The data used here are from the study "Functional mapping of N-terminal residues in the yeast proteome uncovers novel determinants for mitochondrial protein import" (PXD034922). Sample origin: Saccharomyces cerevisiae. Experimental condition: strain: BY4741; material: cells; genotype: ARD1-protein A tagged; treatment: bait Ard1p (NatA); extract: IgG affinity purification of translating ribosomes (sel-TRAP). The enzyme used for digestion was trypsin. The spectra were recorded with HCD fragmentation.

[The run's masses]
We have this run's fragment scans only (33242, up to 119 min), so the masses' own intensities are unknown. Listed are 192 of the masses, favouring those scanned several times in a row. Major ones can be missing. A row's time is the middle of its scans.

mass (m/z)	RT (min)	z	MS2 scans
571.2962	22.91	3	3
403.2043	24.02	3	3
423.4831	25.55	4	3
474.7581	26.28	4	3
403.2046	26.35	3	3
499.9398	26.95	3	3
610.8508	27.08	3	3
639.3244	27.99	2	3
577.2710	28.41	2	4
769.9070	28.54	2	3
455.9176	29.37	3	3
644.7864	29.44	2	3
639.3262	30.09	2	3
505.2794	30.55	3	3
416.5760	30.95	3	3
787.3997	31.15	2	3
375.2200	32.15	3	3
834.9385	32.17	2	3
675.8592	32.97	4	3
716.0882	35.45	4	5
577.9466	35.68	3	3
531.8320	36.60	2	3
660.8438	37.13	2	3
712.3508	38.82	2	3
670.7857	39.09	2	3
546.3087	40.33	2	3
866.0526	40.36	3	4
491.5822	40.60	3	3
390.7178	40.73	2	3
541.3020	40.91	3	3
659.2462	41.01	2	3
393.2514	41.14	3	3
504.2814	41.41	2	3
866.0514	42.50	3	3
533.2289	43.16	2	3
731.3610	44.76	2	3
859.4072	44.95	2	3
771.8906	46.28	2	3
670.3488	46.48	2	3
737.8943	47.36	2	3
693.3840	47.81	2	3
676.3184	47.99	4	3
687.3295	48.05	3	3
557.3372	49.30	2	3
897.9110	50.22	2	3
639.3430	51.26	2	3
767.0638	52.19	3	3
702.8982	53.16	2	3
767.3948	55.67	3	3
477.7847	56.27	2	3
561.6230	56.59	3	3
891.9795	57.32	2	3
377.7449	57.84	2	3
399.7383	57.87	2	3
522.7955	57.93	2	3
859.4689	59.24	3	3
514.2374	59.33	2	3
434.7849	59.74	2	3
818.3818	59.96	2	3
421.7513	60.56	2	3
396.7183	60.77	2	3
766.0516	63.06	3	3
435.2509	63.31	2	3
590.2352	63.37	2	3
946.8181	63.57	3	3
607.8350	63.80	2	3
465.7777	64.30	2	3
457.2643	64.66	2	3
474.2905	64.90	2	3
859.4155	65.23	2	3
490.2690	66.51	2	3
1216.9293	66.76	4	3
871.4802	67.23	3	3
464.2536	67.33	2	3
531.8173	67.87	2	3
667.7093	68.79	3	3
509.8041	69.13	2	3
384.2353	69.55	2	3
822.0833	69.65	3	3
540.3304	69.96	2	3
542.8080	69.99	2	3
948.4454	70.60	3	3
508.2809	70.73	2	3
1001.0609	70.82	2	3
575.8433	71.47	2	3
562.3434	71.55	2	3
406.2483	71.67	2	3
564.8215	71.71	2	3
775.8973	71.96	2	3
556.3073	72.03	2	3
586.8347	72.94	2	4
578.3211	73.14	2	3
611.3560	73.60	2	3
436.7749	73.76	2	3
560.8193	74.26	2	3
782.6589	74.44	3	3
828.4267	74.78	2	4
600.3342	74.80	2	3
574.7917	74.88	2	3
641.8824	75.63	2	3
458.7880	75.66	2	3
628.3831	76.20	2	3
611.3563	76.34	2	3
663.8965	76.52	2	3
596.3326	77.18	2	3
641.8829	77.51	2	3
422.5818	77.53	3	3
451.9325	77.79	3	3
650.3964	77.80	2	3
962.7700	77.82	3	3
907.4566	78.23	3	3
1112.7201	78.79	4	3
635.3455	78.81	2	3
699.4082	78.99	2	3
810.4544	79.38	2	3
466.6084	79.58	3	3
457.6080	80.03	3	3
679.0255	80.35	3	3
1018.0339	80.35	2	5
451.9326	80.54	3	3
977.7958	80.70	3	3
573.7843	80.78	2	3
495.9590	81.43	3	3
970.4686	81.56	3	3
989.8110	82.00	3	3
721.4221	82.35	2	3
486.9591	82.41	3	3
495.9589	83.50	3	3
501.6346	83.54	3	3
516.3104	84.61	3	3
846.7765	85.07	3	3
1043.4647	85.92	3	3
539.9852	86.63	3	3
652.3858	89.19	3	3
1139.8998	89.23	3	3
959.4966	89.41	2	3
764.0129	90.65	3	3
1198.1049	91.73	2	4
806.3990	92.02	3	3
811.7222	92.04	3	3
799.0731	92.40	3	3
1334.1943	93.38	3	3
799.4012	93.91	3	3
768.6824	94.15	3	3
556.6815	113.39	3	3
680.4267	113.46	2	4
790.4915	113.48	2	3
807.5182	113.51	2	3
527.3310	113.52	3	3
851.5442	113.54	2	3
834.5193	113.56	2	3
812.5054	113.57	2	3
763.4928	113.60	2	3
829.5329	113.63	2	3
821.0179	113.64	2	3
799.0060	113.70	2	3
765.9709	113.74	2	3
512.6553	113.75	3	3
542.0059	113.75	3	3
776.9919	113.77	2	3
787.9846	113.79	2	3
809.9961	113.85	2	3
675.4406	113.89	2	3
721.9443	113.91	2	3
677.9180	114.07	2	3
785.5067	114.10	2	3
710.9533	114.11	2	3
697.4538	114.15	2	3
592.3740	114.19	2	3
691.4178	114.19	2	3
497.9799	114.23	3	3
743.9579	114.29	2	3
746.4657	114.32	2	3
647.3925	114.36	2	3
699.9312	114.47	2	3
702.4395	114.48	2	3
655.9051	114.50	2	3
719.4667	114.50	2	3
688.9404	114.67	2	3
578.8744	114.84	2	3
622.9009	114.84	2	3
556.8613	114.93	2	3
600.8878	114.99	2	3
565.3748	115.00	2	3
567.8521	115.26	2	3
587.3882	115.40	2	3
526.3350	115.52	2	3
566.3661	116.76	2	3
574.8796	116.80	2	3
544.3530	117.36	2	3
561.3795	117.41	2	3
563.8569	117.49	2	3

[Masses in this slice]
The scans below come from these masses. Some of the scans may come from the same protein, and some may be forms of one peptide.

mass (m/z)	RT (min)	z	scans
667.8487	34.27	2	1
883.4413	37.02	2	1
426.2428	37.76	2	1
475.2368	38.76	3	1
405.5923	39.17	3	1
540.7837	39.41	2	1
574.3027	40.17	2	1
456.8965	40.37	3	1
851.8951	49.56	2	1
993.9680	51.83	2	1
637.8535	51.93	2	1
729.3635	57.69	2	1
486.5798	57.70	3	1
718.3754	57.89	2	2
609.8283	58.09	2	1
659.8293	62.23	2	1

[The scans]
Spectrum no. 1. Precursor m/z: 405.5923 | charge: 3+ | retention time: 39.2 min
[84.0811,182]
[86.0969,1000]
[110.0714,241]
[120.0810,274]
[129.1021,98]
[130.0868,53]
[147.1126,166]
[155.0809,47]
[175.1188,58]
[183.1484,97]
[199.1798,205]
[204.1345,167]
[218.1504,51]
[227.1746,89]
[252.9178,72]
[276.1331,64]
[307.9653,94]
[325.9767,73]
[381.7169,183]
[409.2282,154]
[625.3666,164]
Peaks accounted for: 86.0969 [imm L/I], 110.0714 [imm H], 199.1798 [a2], 381.7169 [y8^2+], 84.0811 [imm K-NH3], 204.1345 [y2], 147.1126 [y1], 625.3666 [y7], 129.1021 [y1-H2O], 227.1746 [b2], 130.0868 [y1-NH3], 155.0809 [int(GP)]
Best match: ILLLHGPPGIGK
Certainty: 0.90

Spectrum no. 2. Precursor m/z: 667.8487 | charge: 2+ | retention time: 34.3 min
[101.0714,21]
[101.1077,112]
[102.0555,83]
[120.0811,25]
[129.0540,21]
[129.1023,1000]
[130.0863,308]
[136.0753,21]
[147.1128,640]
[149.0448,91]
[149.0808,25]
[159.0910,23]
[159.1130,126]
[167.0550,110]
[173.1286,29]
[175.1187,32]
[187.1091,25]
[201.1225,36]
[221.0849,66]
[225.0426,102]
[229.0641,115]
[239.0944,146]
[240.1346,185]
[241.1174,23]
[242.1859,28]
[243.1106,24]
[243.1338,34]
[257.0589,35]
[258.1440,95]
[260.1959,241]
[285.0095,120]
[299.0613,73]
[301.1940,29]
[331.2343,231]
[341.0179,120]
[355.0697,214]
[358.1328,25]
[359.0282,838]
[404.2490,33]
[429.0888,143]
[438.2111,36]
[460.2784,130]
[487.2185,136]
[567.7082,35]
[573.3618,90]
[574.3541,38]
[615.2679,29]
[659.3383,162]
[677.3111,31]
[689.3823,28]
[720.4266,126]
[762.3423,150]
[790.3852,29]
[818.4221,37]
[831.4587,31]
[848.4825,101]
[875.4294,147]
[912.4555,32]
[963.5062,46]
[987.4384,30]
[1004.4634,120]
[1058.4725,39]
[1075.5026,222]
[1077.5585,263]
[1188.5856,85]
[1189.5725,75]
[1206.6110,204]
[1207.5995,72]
Peaks accounted for: 129.1023 [y1-H2O], 147.1128 [y1], 130.0863 [y1-NH3], 1077.5585 [y9], 260.1959 [y2], 331.2343 [y3], 1075.5026 [b9], 1206.6110 [y10], 240.1346 [b2-H2O], 659.3383 [p-NH3^2+], 762.3423 [b6], 875.4294 [b7], 487.2185 [b4], 460.2784 [y4], 720.4266 [y6], 1004.4634 [b8], 101.1077 [a1], 848.4825 [y7], 258.1440 [b2], 573.3618 [y5], 1188.5856 [b10], 102.0555 [imm E], 1189.5725 [y10-NH3], 963.5062 [y8], 1058.4725 [b9-NH3], 438.2111 [b7^2+], 243.1338 [int(LE)], 831.4587 [y7-NH3], 987.4384 [b8-NH3], 615.2679 [b5], 242.1859 [y2-H2O], 120.0811 [imm F], 358.1328 [int(NDQ)], 241.1174 [b2-NH3], 101.0714 [imm Q]
Best match: KENDQFLEALK
Certainty: 0.99

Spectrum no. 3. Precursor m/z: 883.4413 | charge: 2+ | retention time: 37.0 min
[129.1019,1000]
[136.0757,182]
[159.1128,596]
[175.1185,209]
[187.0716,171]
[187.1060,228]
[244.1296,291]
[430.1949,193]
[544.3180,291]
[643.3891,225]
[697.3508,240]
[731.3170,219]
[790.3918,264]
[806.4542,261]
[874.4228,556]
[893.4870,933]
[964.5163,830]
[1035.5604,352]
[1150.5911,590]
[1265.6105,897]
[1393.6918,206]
Peaks accounted for: 893.4870 [y8], 1265.6105 [y12], 964.5163 [y9], 159.1128 [a2], 1150.5911 [y11], 874.4228 [p-H2O^2+], 1035.5604 [y10], 244.1296 [b3], 544.3180 [y5], 790.3918 [y15^2+], 806.4542 [y7], 697.3508 [y13^2+], 187.1060 [b2], 643.3891 [y6], 731.3170 [b7], 175.1185 [y1], 1393.6918 [y13], 430.1949 [int(GEKD)], 136.0757 [imm Y], 187.0716 [int(GE)]
Best match: SVGEKDDAASYVANAIR
Certainty: 0.99

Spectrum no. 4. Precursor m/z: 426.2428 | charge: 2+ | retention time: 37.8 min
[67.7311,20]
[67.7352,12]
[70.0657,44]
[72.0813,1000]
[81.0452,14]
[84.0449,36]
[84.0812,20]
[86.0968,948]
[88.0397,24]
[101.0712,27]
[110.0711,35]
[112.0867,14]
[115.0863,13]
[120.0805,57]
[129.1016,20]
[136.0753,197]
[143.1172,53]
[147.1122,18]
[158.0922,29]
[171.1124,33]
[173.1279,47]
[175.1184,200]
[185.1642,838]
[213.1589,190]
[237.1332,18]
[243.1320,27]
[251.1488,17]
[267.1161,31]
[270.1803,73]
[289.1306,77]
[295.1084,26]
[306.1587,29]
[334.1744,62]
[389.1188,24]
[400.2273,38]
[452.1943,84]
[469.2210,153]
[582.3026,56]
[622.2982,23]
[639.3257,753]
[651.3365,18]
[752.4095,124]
Peaks accounted for: 72.0813 [imm V], 86.0968 [imm L/I], 185.1642 [a2], 639.3257 [y5], 175.1184 [y1], 136.0753 [imm Y], 213.1589 [b2], 469.2210 [y3], 752.4095 [y6], 452.1943 [y3-NH3], 289.1306 [y2-NH3], 270.1803 [b3], 334.1744 [int(GIY)], 582.3026 [y4], 143.1172 [int(LG-CO)], 171.1124 [int(LG)], 267.1161 [int(YM-CO)], 158.0922 [y1-NH3], 306.1587 [y2], 295.1084 [int(YM)], 622.2982 [y5-NH3], 112.0867 [imm R-NH3]
Best match: VLGIYMR
Certainty: 0.99

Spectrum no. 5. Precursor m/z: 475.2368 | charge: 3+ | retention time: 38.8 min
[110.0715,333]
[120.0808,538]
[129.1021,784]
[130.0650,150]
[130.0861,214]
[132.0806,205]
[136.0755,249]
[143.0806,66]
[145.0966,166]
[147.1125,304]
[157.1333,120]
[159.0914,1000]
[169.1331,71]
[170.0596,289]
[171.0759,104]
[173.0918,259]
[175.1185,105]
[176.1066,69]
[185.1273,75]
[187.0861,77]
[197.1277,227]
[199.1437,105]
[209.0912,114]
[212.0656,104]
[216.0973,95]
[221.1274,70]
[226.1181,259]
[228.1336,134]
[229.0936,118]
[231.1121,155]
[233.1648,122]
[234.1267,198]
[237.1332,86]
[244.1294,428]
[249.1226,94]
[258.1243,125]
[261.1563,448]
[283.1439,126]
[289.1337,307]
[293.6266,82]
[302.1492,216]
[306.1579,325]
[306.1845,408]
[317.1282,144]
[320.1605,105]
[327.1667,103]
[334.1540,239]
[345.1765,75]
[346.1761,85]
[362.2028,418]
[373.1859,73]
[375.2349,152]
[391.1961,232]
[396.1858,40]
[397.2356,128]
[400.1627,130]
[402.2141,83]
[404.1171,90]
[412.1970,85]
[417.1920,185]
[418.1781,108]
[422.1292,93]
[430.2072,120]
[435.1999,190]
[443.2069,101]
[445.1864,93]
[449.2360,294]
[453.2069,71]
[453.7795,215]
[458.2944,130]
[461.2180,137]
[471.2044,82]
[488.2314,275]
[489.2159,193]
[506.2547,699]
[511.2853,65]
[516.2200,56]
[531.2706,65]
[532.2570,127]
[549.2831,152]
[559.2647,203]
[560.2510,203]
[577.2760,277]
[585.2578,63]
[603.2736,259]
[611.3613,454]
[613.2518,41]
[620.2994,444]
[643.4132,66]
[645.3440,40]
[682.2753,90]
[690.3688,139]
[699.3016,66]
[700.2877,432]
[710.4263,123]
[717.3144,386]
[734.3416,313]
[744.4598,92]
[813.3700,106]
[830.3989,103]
Peaks accounted for: 159.0914 [imm W], 129.1021 [y1-H2O], 506.2547 [y5], 120.0808 [imm F], 261.1563 [y2], 620.2994 [y6], 244.1294 [y2-NH3], 362.2028 [y3], 717.3144 [y7-NH3], 306.1579 [a2], 734.3416 [y7], 147.1125 [y1], 449.2360 [y4], 577.2760 [b5], 488.2314 [b4-H2O], 173.0918 [y3-NH3^2+], 603.2736 [y6-NH3], 334.1540 [b2], 391.1961 [int(FTAA)], 302.1492 [int(FTA-H2O)], 130.0861 [y1-NH3], 559.2647 [b5-H2O], 435.1999 [b3], 417.1920 [b3-H2O], 231.1121 [int(FT-H2O)], 549.2831 [a5], 228.1336 [int(LN)], 157.1333 [int(AL-CO)], 229.0936 [int(NN)], 320.1605 [int(FTA)], 830.3989 [y8-NH3], 216.0973 [int(TN)], 249.1226 [int(FT)], 185.1273 [int(AL)], 345.1765 [y3-NH3], 221.1274 [int(FT-CO)], 143.0806 [int(AA)]
Best match: WFTAALNNGSTNK
Certainty: 0.99

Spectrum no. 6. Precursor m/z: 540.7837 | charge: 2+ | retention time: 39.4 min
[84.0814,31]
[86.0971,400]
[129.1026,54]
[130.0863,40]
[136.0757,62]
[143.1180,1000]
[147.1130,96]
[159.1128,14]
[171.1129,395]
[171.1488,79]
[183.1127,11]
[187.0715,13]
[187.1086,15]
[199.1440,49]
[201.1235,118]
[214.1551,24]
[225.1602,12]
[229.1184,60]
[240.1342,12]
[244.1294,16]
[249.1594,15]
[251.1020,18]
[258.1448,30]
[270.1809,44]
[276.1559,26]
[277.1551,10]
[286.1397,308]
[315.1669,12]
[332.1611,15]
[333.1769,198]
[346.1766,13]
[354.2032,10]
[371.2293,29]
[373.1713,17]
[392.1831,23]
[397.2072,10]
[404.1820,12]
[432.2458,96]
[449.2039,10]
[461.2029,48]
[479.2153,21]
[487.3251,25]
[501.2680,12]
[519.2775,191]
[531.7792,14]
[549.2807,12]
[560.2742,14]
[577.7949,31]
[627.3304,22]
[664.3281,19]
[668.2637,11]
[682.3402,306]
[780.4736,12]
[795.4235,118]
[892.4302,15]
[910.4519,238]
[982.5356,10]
Peaks accounted for: 143.1180 [a2], 86.0971 [imm L/I], 171.1129 [b2], 286.1397 [b3], 682.3402 [y6], 910.4519 [y8], 333.1769 [y3], 519.2775 [y5], 201.1235 [int(LD-CO)], 795.4235 [y7], 147.1130 [y1], 432.2458 [y4], 136.0757 [imm Y], 229.1184 [int(LD)], 129.1026 [y1-H2O], 130.0863 [y1-NH3], 84.0814 [imm K-NH3], 258.1448 [a3], 276.1559 [y2], 392.1831 [int(DLY)], 479.2153 [int(DLYS)], 664.3281 [y6-H2O], 251.1020 [int(YS)], 373.1713 [int(SVGE)], 244.1294 [int(SVG)], 249.1594 [int(LY-CO)], 187.1086 [int(SV)], 159.1128 [int(SV-CO)], 531.7792 [p-H2O^2+], 187.0715 [int(GE)], 501.2680 [y5-H2O], 315.1669 [y3-H2O], 277.1551 [int(LY)]
Best match: GLDLYSVGEK
Certainty: 0.99

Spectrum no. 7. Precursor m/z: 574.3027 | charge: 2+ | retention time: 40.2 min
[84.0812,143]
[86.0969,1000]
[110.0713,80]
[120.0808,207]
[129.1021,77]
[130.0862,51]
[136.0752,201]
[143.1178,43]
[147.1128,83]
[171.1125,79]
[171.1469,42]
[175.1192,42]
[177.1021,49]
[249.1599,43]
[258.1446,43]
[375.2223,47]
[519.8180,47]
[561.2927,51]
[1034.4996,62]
Peaks accounted for: 86.0969 [imm L/I], 84.0812 [imm K-NH3], 147.1128 [y1], 171.1125 [b2], 129.1021 [y1-H2O], 1034.4996 [y9], 561.2927 [y4], 130.0862 [y1-NH3], 375.2223 [y3], 258.1446 [b3], 143.1178 [a2]
Best match: IGSDTLWVEK
Certainty: 0.99

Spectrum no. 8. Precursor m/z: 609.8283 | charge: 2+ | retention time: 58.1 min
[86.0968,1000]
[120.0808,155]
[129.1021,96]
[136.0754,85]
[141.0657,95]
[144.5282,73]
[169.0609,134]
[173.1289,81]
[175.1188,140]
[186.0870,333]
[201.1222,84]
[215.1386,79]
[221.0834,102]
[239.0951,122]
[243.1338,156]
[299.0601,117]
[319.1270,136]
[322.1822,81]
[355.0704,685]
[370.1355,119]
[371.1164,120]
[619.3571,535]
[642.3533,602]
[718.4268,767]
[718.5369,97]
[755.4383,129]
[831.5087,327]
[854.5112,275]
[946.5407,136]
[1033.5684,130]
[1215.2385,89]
Peaks accounted for: 86.0968 [imm L/I], 718.4268 [y6], 619.3571 [y5], 186.0870 [b2], 831.5087 [y7], 175.1188 [y1], 946.5407 [y8], 169.0609 [b2-NH3], 1033.5684 [y9], 371.1164 [b4-NH3], 370.1355 [b4-H2O], 201.1222 [int(SL)], 173.1289 [int(SL-CO)]
Best match: ANSDIVSLIMR
Certainty: 0.99

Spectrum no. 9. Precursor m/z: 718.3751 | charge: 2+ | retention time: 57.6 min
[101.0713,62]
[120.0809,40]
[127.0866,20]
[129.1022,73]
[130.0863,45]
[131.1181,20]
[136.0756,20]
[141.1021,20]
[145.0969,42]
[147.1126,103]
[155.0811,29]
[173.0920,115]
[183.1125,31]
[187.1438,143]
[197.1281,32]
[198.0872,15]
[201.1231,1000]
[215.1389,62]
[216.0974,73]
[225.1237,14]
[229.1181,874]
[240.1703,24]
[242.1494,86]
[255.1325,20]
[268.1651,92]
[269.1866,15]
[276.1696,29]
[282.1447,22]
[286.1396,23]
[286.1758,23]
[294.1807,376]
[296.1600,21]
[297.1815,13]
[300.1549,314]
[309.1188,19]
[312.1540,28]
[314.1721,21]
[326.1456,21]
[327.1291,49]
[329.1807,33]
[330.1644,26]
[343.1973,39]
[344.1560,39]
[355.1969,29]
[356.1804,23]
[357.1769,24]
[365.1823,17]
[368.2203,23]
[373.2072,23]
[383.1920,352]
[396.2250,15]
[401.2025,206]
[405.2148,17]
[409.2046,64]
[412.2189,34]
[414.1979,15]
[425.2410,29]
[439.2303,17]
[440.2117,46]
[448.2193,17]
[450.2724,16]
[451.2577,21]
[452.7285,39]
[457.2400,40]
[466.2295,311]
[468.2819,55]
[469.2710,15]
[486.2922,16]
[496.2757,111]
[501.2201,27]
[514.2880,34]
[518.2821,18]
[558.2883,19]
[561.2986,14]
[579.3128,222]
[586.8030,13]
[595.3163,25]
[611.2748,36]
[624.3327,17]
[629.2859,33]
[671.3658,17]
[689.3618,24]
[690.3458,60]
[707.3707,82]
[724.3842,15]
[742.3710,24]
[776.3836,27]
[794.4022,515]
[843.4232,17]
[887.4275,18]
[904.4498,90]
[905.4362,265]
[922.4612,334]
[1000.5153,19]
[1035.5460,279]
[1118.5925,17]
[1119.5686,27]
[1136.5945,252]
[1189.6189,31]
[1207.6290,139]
Peaks accounted for: 201.1231 [a2], 229.1181 [b2], 794.4022 [y7], 294.1807 [y2], 383.1920 [b4-H2O], 922.4612 [y8], 300.1549 [b3], 466.2295 [y4], 1035.5460 [y9], 905.4362 [y8-NH3], 1136.5945 [y10], 579.3128 [y5], 401.2025 [b4], 187.1438 [int(TL-CO)], 1207.6290 [y11], 173.0920 [int(AT)], 496.2757 [b5-H2O], 147.1126 [y1], 268.1651 [int(LAT-H2O)], 904.4498 [y8-H2O], 242.1494 [int(LQ)], 707.3707 [y6], 216.0974 [int(QS)], 129.1022 [y1-H2O], 409.2046 [y3], 215.1389 [int(TL)], 101.0713 [imm Q], 690.3458 [y6-NH3], 130.0863 [y1-NH3], 145.0969 [int(AT-CO)], 120.0809 [imm F], 457.2400 [int(LQSQ)], 452.7285 [y8-H2O^2+], 344.1560 [int(QSQ)], 343.1973 [int(TLQ)], 514.2880 [b5], 329.1807 [int(LQS)], 197.1281 [int(TL-H2O)], 1189.6189 [y11-H2O], 276.1696 [y2-H2O], 155.0811 [int(AT-H2O)], 1119.5686 [y10-NH3], 595.3163 [y11-H2O^2+], 689.3618 [y6-H2O], 286.1396 [int(IGD)], 286.1758 [int(LAT)], 373.2072 [a4], 282.1447 [b3-H2O], 326.1456 [int(QSQ-H2O)], 1118.5925 [y10-H2O], 448.2193 [y4-H2O], 624.3327 [b6-H2O], 486.2922 [a5], 198.0872 [int(QS-H2O)], 414.1979 [int(QIGD)], 561.2986 [y5-H2O]
Best match: DLATLQSQIGDFK
Certainty: 0.99

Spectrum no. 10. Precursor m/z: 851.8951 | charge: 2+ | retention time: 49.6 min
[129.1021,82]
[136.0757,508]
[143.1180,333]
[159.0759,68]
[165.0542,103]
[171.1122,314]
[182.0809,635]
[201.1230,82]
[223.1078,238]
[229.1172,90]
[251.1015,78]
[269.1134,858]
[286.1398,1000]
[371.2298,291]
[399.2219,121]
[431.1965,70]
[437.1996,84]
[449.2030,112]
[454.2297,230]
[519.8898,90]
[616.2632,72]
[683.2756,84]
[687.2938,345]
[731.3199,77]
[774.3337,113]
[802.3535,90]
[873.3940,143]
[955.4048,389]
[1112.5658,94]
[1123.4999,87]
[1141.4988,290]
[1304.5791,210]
Compared with scan 6, the neutral mass is about 622.22 Da heavier. Recurring here: that scan's b2 and b3. Moved by the same mass: that scan's y3 to 955.4048 (y9 here), y5 to 1141.4988 (y11 here), y6 to 1304.5791 (y12 here).
Peaks accounted for: 286.1398 [b3], 269.1134 [y2], 182.0809 [y1], 136.0757 [imm Y], 955.4048 [y9], 143.1180 [a2], 171.1122 [b2], 371.2298 [a4], 1141.4988 [y11], 1304.5791 [y12], 399.2219 [b4], 229.1172 [int(LD)], 1123.4999 [y11-H2O], 201.1230 [int(LD-CO)], 251.1015 [y2-H2O], 159.0759 [int(AS)]
Best match: GLDLYSVGEKDDAASY
Certainty: 0.90

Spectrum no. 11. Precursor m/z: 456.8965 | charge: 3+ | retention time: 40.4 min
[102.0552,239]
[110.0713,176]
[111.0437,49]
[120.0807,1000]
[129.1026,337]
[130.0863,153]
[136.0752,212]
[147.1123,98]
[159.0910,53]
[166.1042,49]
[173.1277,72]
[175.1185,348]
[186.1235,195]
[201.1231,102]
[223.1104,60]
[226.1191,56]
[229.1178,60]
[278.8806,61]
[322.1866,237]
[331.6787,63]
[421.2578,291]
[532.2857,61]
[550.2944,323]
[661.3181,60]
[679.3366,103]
Peaks accounted for: 120.0807 [imm F], 175.1185 [y1], 550.2944 [y4], 421.2578 [y3], 102.0552 [imm E], 322.1866 [y2], 186.1235 [b2], 679.3366 [y5], 201.1231 [int(VE-CO)], 532.2857 [y4-H2O], 661.3181 [y5-H2O], 229.1178 [int(VE)]
Best match: GKVEEFEEVFR
Certainty: 0.99

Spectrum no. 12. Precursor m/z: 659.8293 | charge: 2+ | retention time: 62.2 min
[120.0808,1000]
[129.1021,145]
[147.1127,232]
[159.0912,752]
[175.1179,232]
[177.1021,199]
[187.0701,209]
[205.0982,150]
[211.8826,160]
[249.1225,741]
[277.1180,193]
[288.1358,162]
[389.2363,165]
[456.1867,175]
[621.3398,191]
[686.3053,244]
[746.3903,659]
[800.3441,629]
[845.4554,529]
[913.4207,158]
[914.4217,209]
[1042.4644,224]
Peaks accounted for: 159.0912 [imm W], 746.3903 [y6], 845.4554 [y7], 147.1127 [y1], 187.0701 [b2], 456.1867 [b4-H2O], 389.2363 [y3], 129.1021 [y1-H2O]
Best match: DATWVLEDIEK
Certainty: 0.99

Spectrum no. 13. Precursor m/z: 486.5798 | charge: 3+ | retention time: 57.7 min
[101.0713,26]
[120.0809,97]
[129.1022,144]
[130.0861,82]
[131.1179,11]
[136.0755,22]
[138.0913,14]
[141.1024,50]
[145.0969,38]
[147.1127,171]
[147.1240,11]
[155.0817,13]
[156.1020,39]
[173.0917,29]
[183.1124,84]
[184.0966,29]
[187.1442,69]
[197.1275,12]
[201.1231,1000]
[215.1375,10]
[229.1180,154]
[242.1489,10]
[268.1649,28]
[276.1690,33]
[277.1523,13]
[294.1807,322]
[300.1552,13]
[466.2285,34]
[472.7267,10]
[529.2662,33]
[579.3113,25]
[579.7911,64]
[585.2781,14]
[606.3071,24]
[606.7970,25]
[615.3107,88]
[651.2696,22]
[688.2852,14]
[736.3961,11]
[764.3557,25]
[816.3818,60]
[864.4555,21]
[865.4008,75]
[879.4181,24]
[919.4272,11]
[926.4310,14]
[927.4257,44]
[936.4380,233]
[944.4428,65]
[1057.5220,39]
Peaks accounted for: no ion series assigned
Best match: unknown

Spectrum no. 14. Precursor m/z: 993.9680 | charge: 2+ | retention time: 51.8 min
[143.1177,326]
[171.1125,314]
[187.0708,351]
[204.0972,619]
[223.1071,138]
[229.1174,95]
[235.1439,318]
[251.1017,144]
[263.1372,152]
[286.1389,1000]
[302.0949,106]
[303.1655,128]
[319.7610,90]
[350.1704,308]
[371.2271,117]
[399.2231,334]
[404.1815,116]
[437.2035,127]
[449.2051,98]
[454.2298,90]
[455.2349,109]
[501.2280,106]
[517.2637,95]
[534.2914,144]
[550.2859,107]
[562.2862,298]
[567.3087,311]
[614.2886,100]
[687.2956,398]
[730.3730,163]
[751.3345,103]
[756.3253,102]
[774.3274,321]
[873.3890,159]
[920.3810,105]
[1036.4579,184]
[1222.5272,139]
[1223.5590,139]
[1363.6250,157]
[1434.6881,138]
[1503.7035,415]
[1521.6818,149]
Against scan 10, the neutral mass is about 284.15 Da heavier. The peaks in common include that scan's b2, b3 and b4.
Peaks accounted for: 286.1389 [b3], 204.0972 [y2], 1503.7035 [b15-H2O], 187.0708 [y2-NH3], 399.2231 [b4], 143.1177 [a2], 235.1439 [int(YV-CO)], 171.1125 [b2], 350.1704 [int(YSV)], 562.2862 [b5], 1036.4579 [y10-NH3], 730.3730 [b7-H2O], 1363.6250 [b13], 263.1372 [int(YV)], 534.2914 [a5], 251.1017 [int(YS)], 1222.5272 [y12-NH3], 223.1071 [int(YS-CO)], 303.1655 [y3], 371.2271 [a4], 302.0949 [int(DDA)], 449.2051 [y4-NH3], 229.1174 [int(LD)]
Best match: GLDLYSVGEKDDAASYVAN
Certainty: 0.99

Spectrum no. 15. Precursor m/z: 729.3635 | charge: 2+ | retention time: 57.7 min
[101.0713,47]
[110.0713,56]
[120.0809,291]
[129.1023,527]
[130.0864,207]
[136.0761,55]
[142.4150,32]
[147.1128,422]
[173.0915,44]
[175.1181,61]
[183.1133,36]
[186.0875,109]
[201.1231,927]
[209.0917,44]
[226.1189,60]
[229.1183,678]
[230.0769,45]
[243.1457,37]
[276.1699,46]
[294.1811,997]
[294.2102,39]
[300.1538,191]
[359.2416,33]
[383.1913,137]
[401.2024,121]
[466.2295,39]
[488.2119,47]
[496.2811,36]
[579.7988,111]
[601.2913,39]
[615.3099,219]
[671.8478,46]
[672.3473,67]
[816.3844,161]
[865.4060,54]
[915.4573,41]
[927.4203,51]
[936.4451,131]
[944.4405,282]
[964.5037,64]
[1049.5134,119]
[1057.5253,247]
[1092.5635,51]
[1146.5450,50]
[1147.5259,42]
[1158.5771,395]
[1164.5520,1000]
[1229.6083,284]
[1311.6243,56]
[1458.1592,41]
Compared with scan 9, this peptide measures about 21.98 Da heavier. Shared peaks include that scan's b2, b3, b4, y1 and y2. Moved by the same mass: scan 9's y4 to 488.2119, y5 to 601.2913, y7 to 816.3844, y8 to 944.4405, y9 to 1057.5253.
Peaks accounted for: 1164.5520 [b11], 294.1811 [y2], 201.1231 [a2], 229.1183 [b2], 129.1023 [y1-H2O], 147.1128 [y1], 1158.5771 [y10], 120.0809 [imm F], 1229.6083 [y11], 944.4405 [y8], 1057.5253 [y9], 615.3099 [y11^2+], 130.0864 [y1-NH3], 300.1538 [b3], 816.3844 [y7], 383.1913 [b4-H2O], 401.2024 [b4], 579.7988 [y10^2+], 672.3473 [y12^2+ iso1], 1311.6243 [b12], 927.4203 [y8-NH3], 1146.5450 [b11-H2O], 101.0713 [imm Q], 488.2119 [y4], 276.1699 [y2-H2O], 671.8478 [y12^2+], 173.0915 [int(AT)], 1147.5259 [b11-NH3], 601.2913 [y5], 496.2811 [b5-H2O]
Best match: DLATLQSQIGDFK + a sodium ion in place of a proton (+21.982 Da) (site open)
Certainty: 0.90

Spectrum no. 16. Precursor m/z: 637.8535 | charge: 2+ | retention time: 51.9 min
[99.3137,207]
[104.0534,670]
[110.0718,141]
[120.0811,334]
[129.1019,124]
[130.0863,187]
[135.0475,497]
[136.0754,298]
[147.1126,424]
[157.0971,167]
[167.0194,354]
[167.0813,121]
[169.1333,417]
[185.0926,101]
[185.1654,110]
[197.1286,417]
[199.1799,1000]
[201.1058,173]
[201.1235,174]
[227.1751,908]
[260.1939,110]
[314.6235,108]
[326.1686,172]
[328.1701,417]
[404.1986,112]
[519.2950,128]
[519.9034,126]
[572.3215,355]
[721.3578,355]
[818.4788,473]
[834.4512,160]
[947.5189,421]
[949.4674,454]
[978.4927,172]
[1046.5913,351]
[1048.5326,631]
Peaks accounted for: 199.1799 [a2], 227.1751 [b2], 104.0534 [imm M], 1048.5326 [y9], 949.4674 [y8], 147.1126 [y1], 721.3578 [y6], 130.0863 [y1-NH3], 834.4512 [y7], 129.1019 [y1-H2O], 260.1939 [y2]
Best match: ILVDIMQSDIK
Certainty: 0.99

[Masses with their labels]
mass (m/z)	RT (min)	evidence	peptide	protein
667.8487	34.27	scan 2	KENDQFLEALK	NAT1
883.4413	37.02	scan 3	SVGEKDDAASYVANAIR	NAT1
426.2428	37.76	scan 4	VLGIYMR	NAT1
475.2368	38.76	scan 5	WFTAALNNGSTNK	NAT1
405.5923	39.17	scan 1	ILLLHGPPGIGK	CTF18
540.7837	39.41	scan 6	GLDLYSVGEK	NAT1
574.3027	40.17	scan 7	IGSDTLWVEK	CTF18
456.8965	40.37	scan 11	GKVEEFEEVFR	RCM1
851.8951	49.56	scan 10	GLDLYSVGEKDDAASY	NAT1
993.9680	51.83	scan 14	GLDLYSVGEKDDAASYVAN	NAT1
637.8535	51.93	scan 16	ILVDIMQSDIK	CTF18
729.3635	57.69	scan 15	DLATLQSQIGDFK and a sodium ion in place of a proton (+21.982 Da), position not fixed by the fragments	NAT1
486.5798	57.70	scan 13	unlabelled	-
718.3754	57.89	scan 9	DLATLQSQIGDFK	NAT1
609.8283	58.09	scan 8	ANSDIVSLIMR	CTF18
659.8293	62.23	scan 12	DATWVLEDIEK	RCM1

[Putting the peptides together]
- Scans 1, 7, 8 and 16: 4 peptides of Chromosome transmission fidelity protein 18 (CTF18, P49956). These scans cover residues 110-119, 178-189, 254-264 and 519-529 of its 741 residues.
- Scans 2, 3, 4, 5, 6, 9, 10, 14 and 15: 8 peptides of N-terminal acetyltransferase A complex subunit NAT1 (NAT1, P12945). These scans cover residues 19-29, 61-82, 96-102, 113-125 and 130-142 of its 854 residues.
- Scans 11 and 12: 2 peptides of 25S rRNA (cytosine(2278)-C(5))-methyltransferase (RCM1, P53972). These scans cover residues 6-16 and 445-455 of its 490 residues.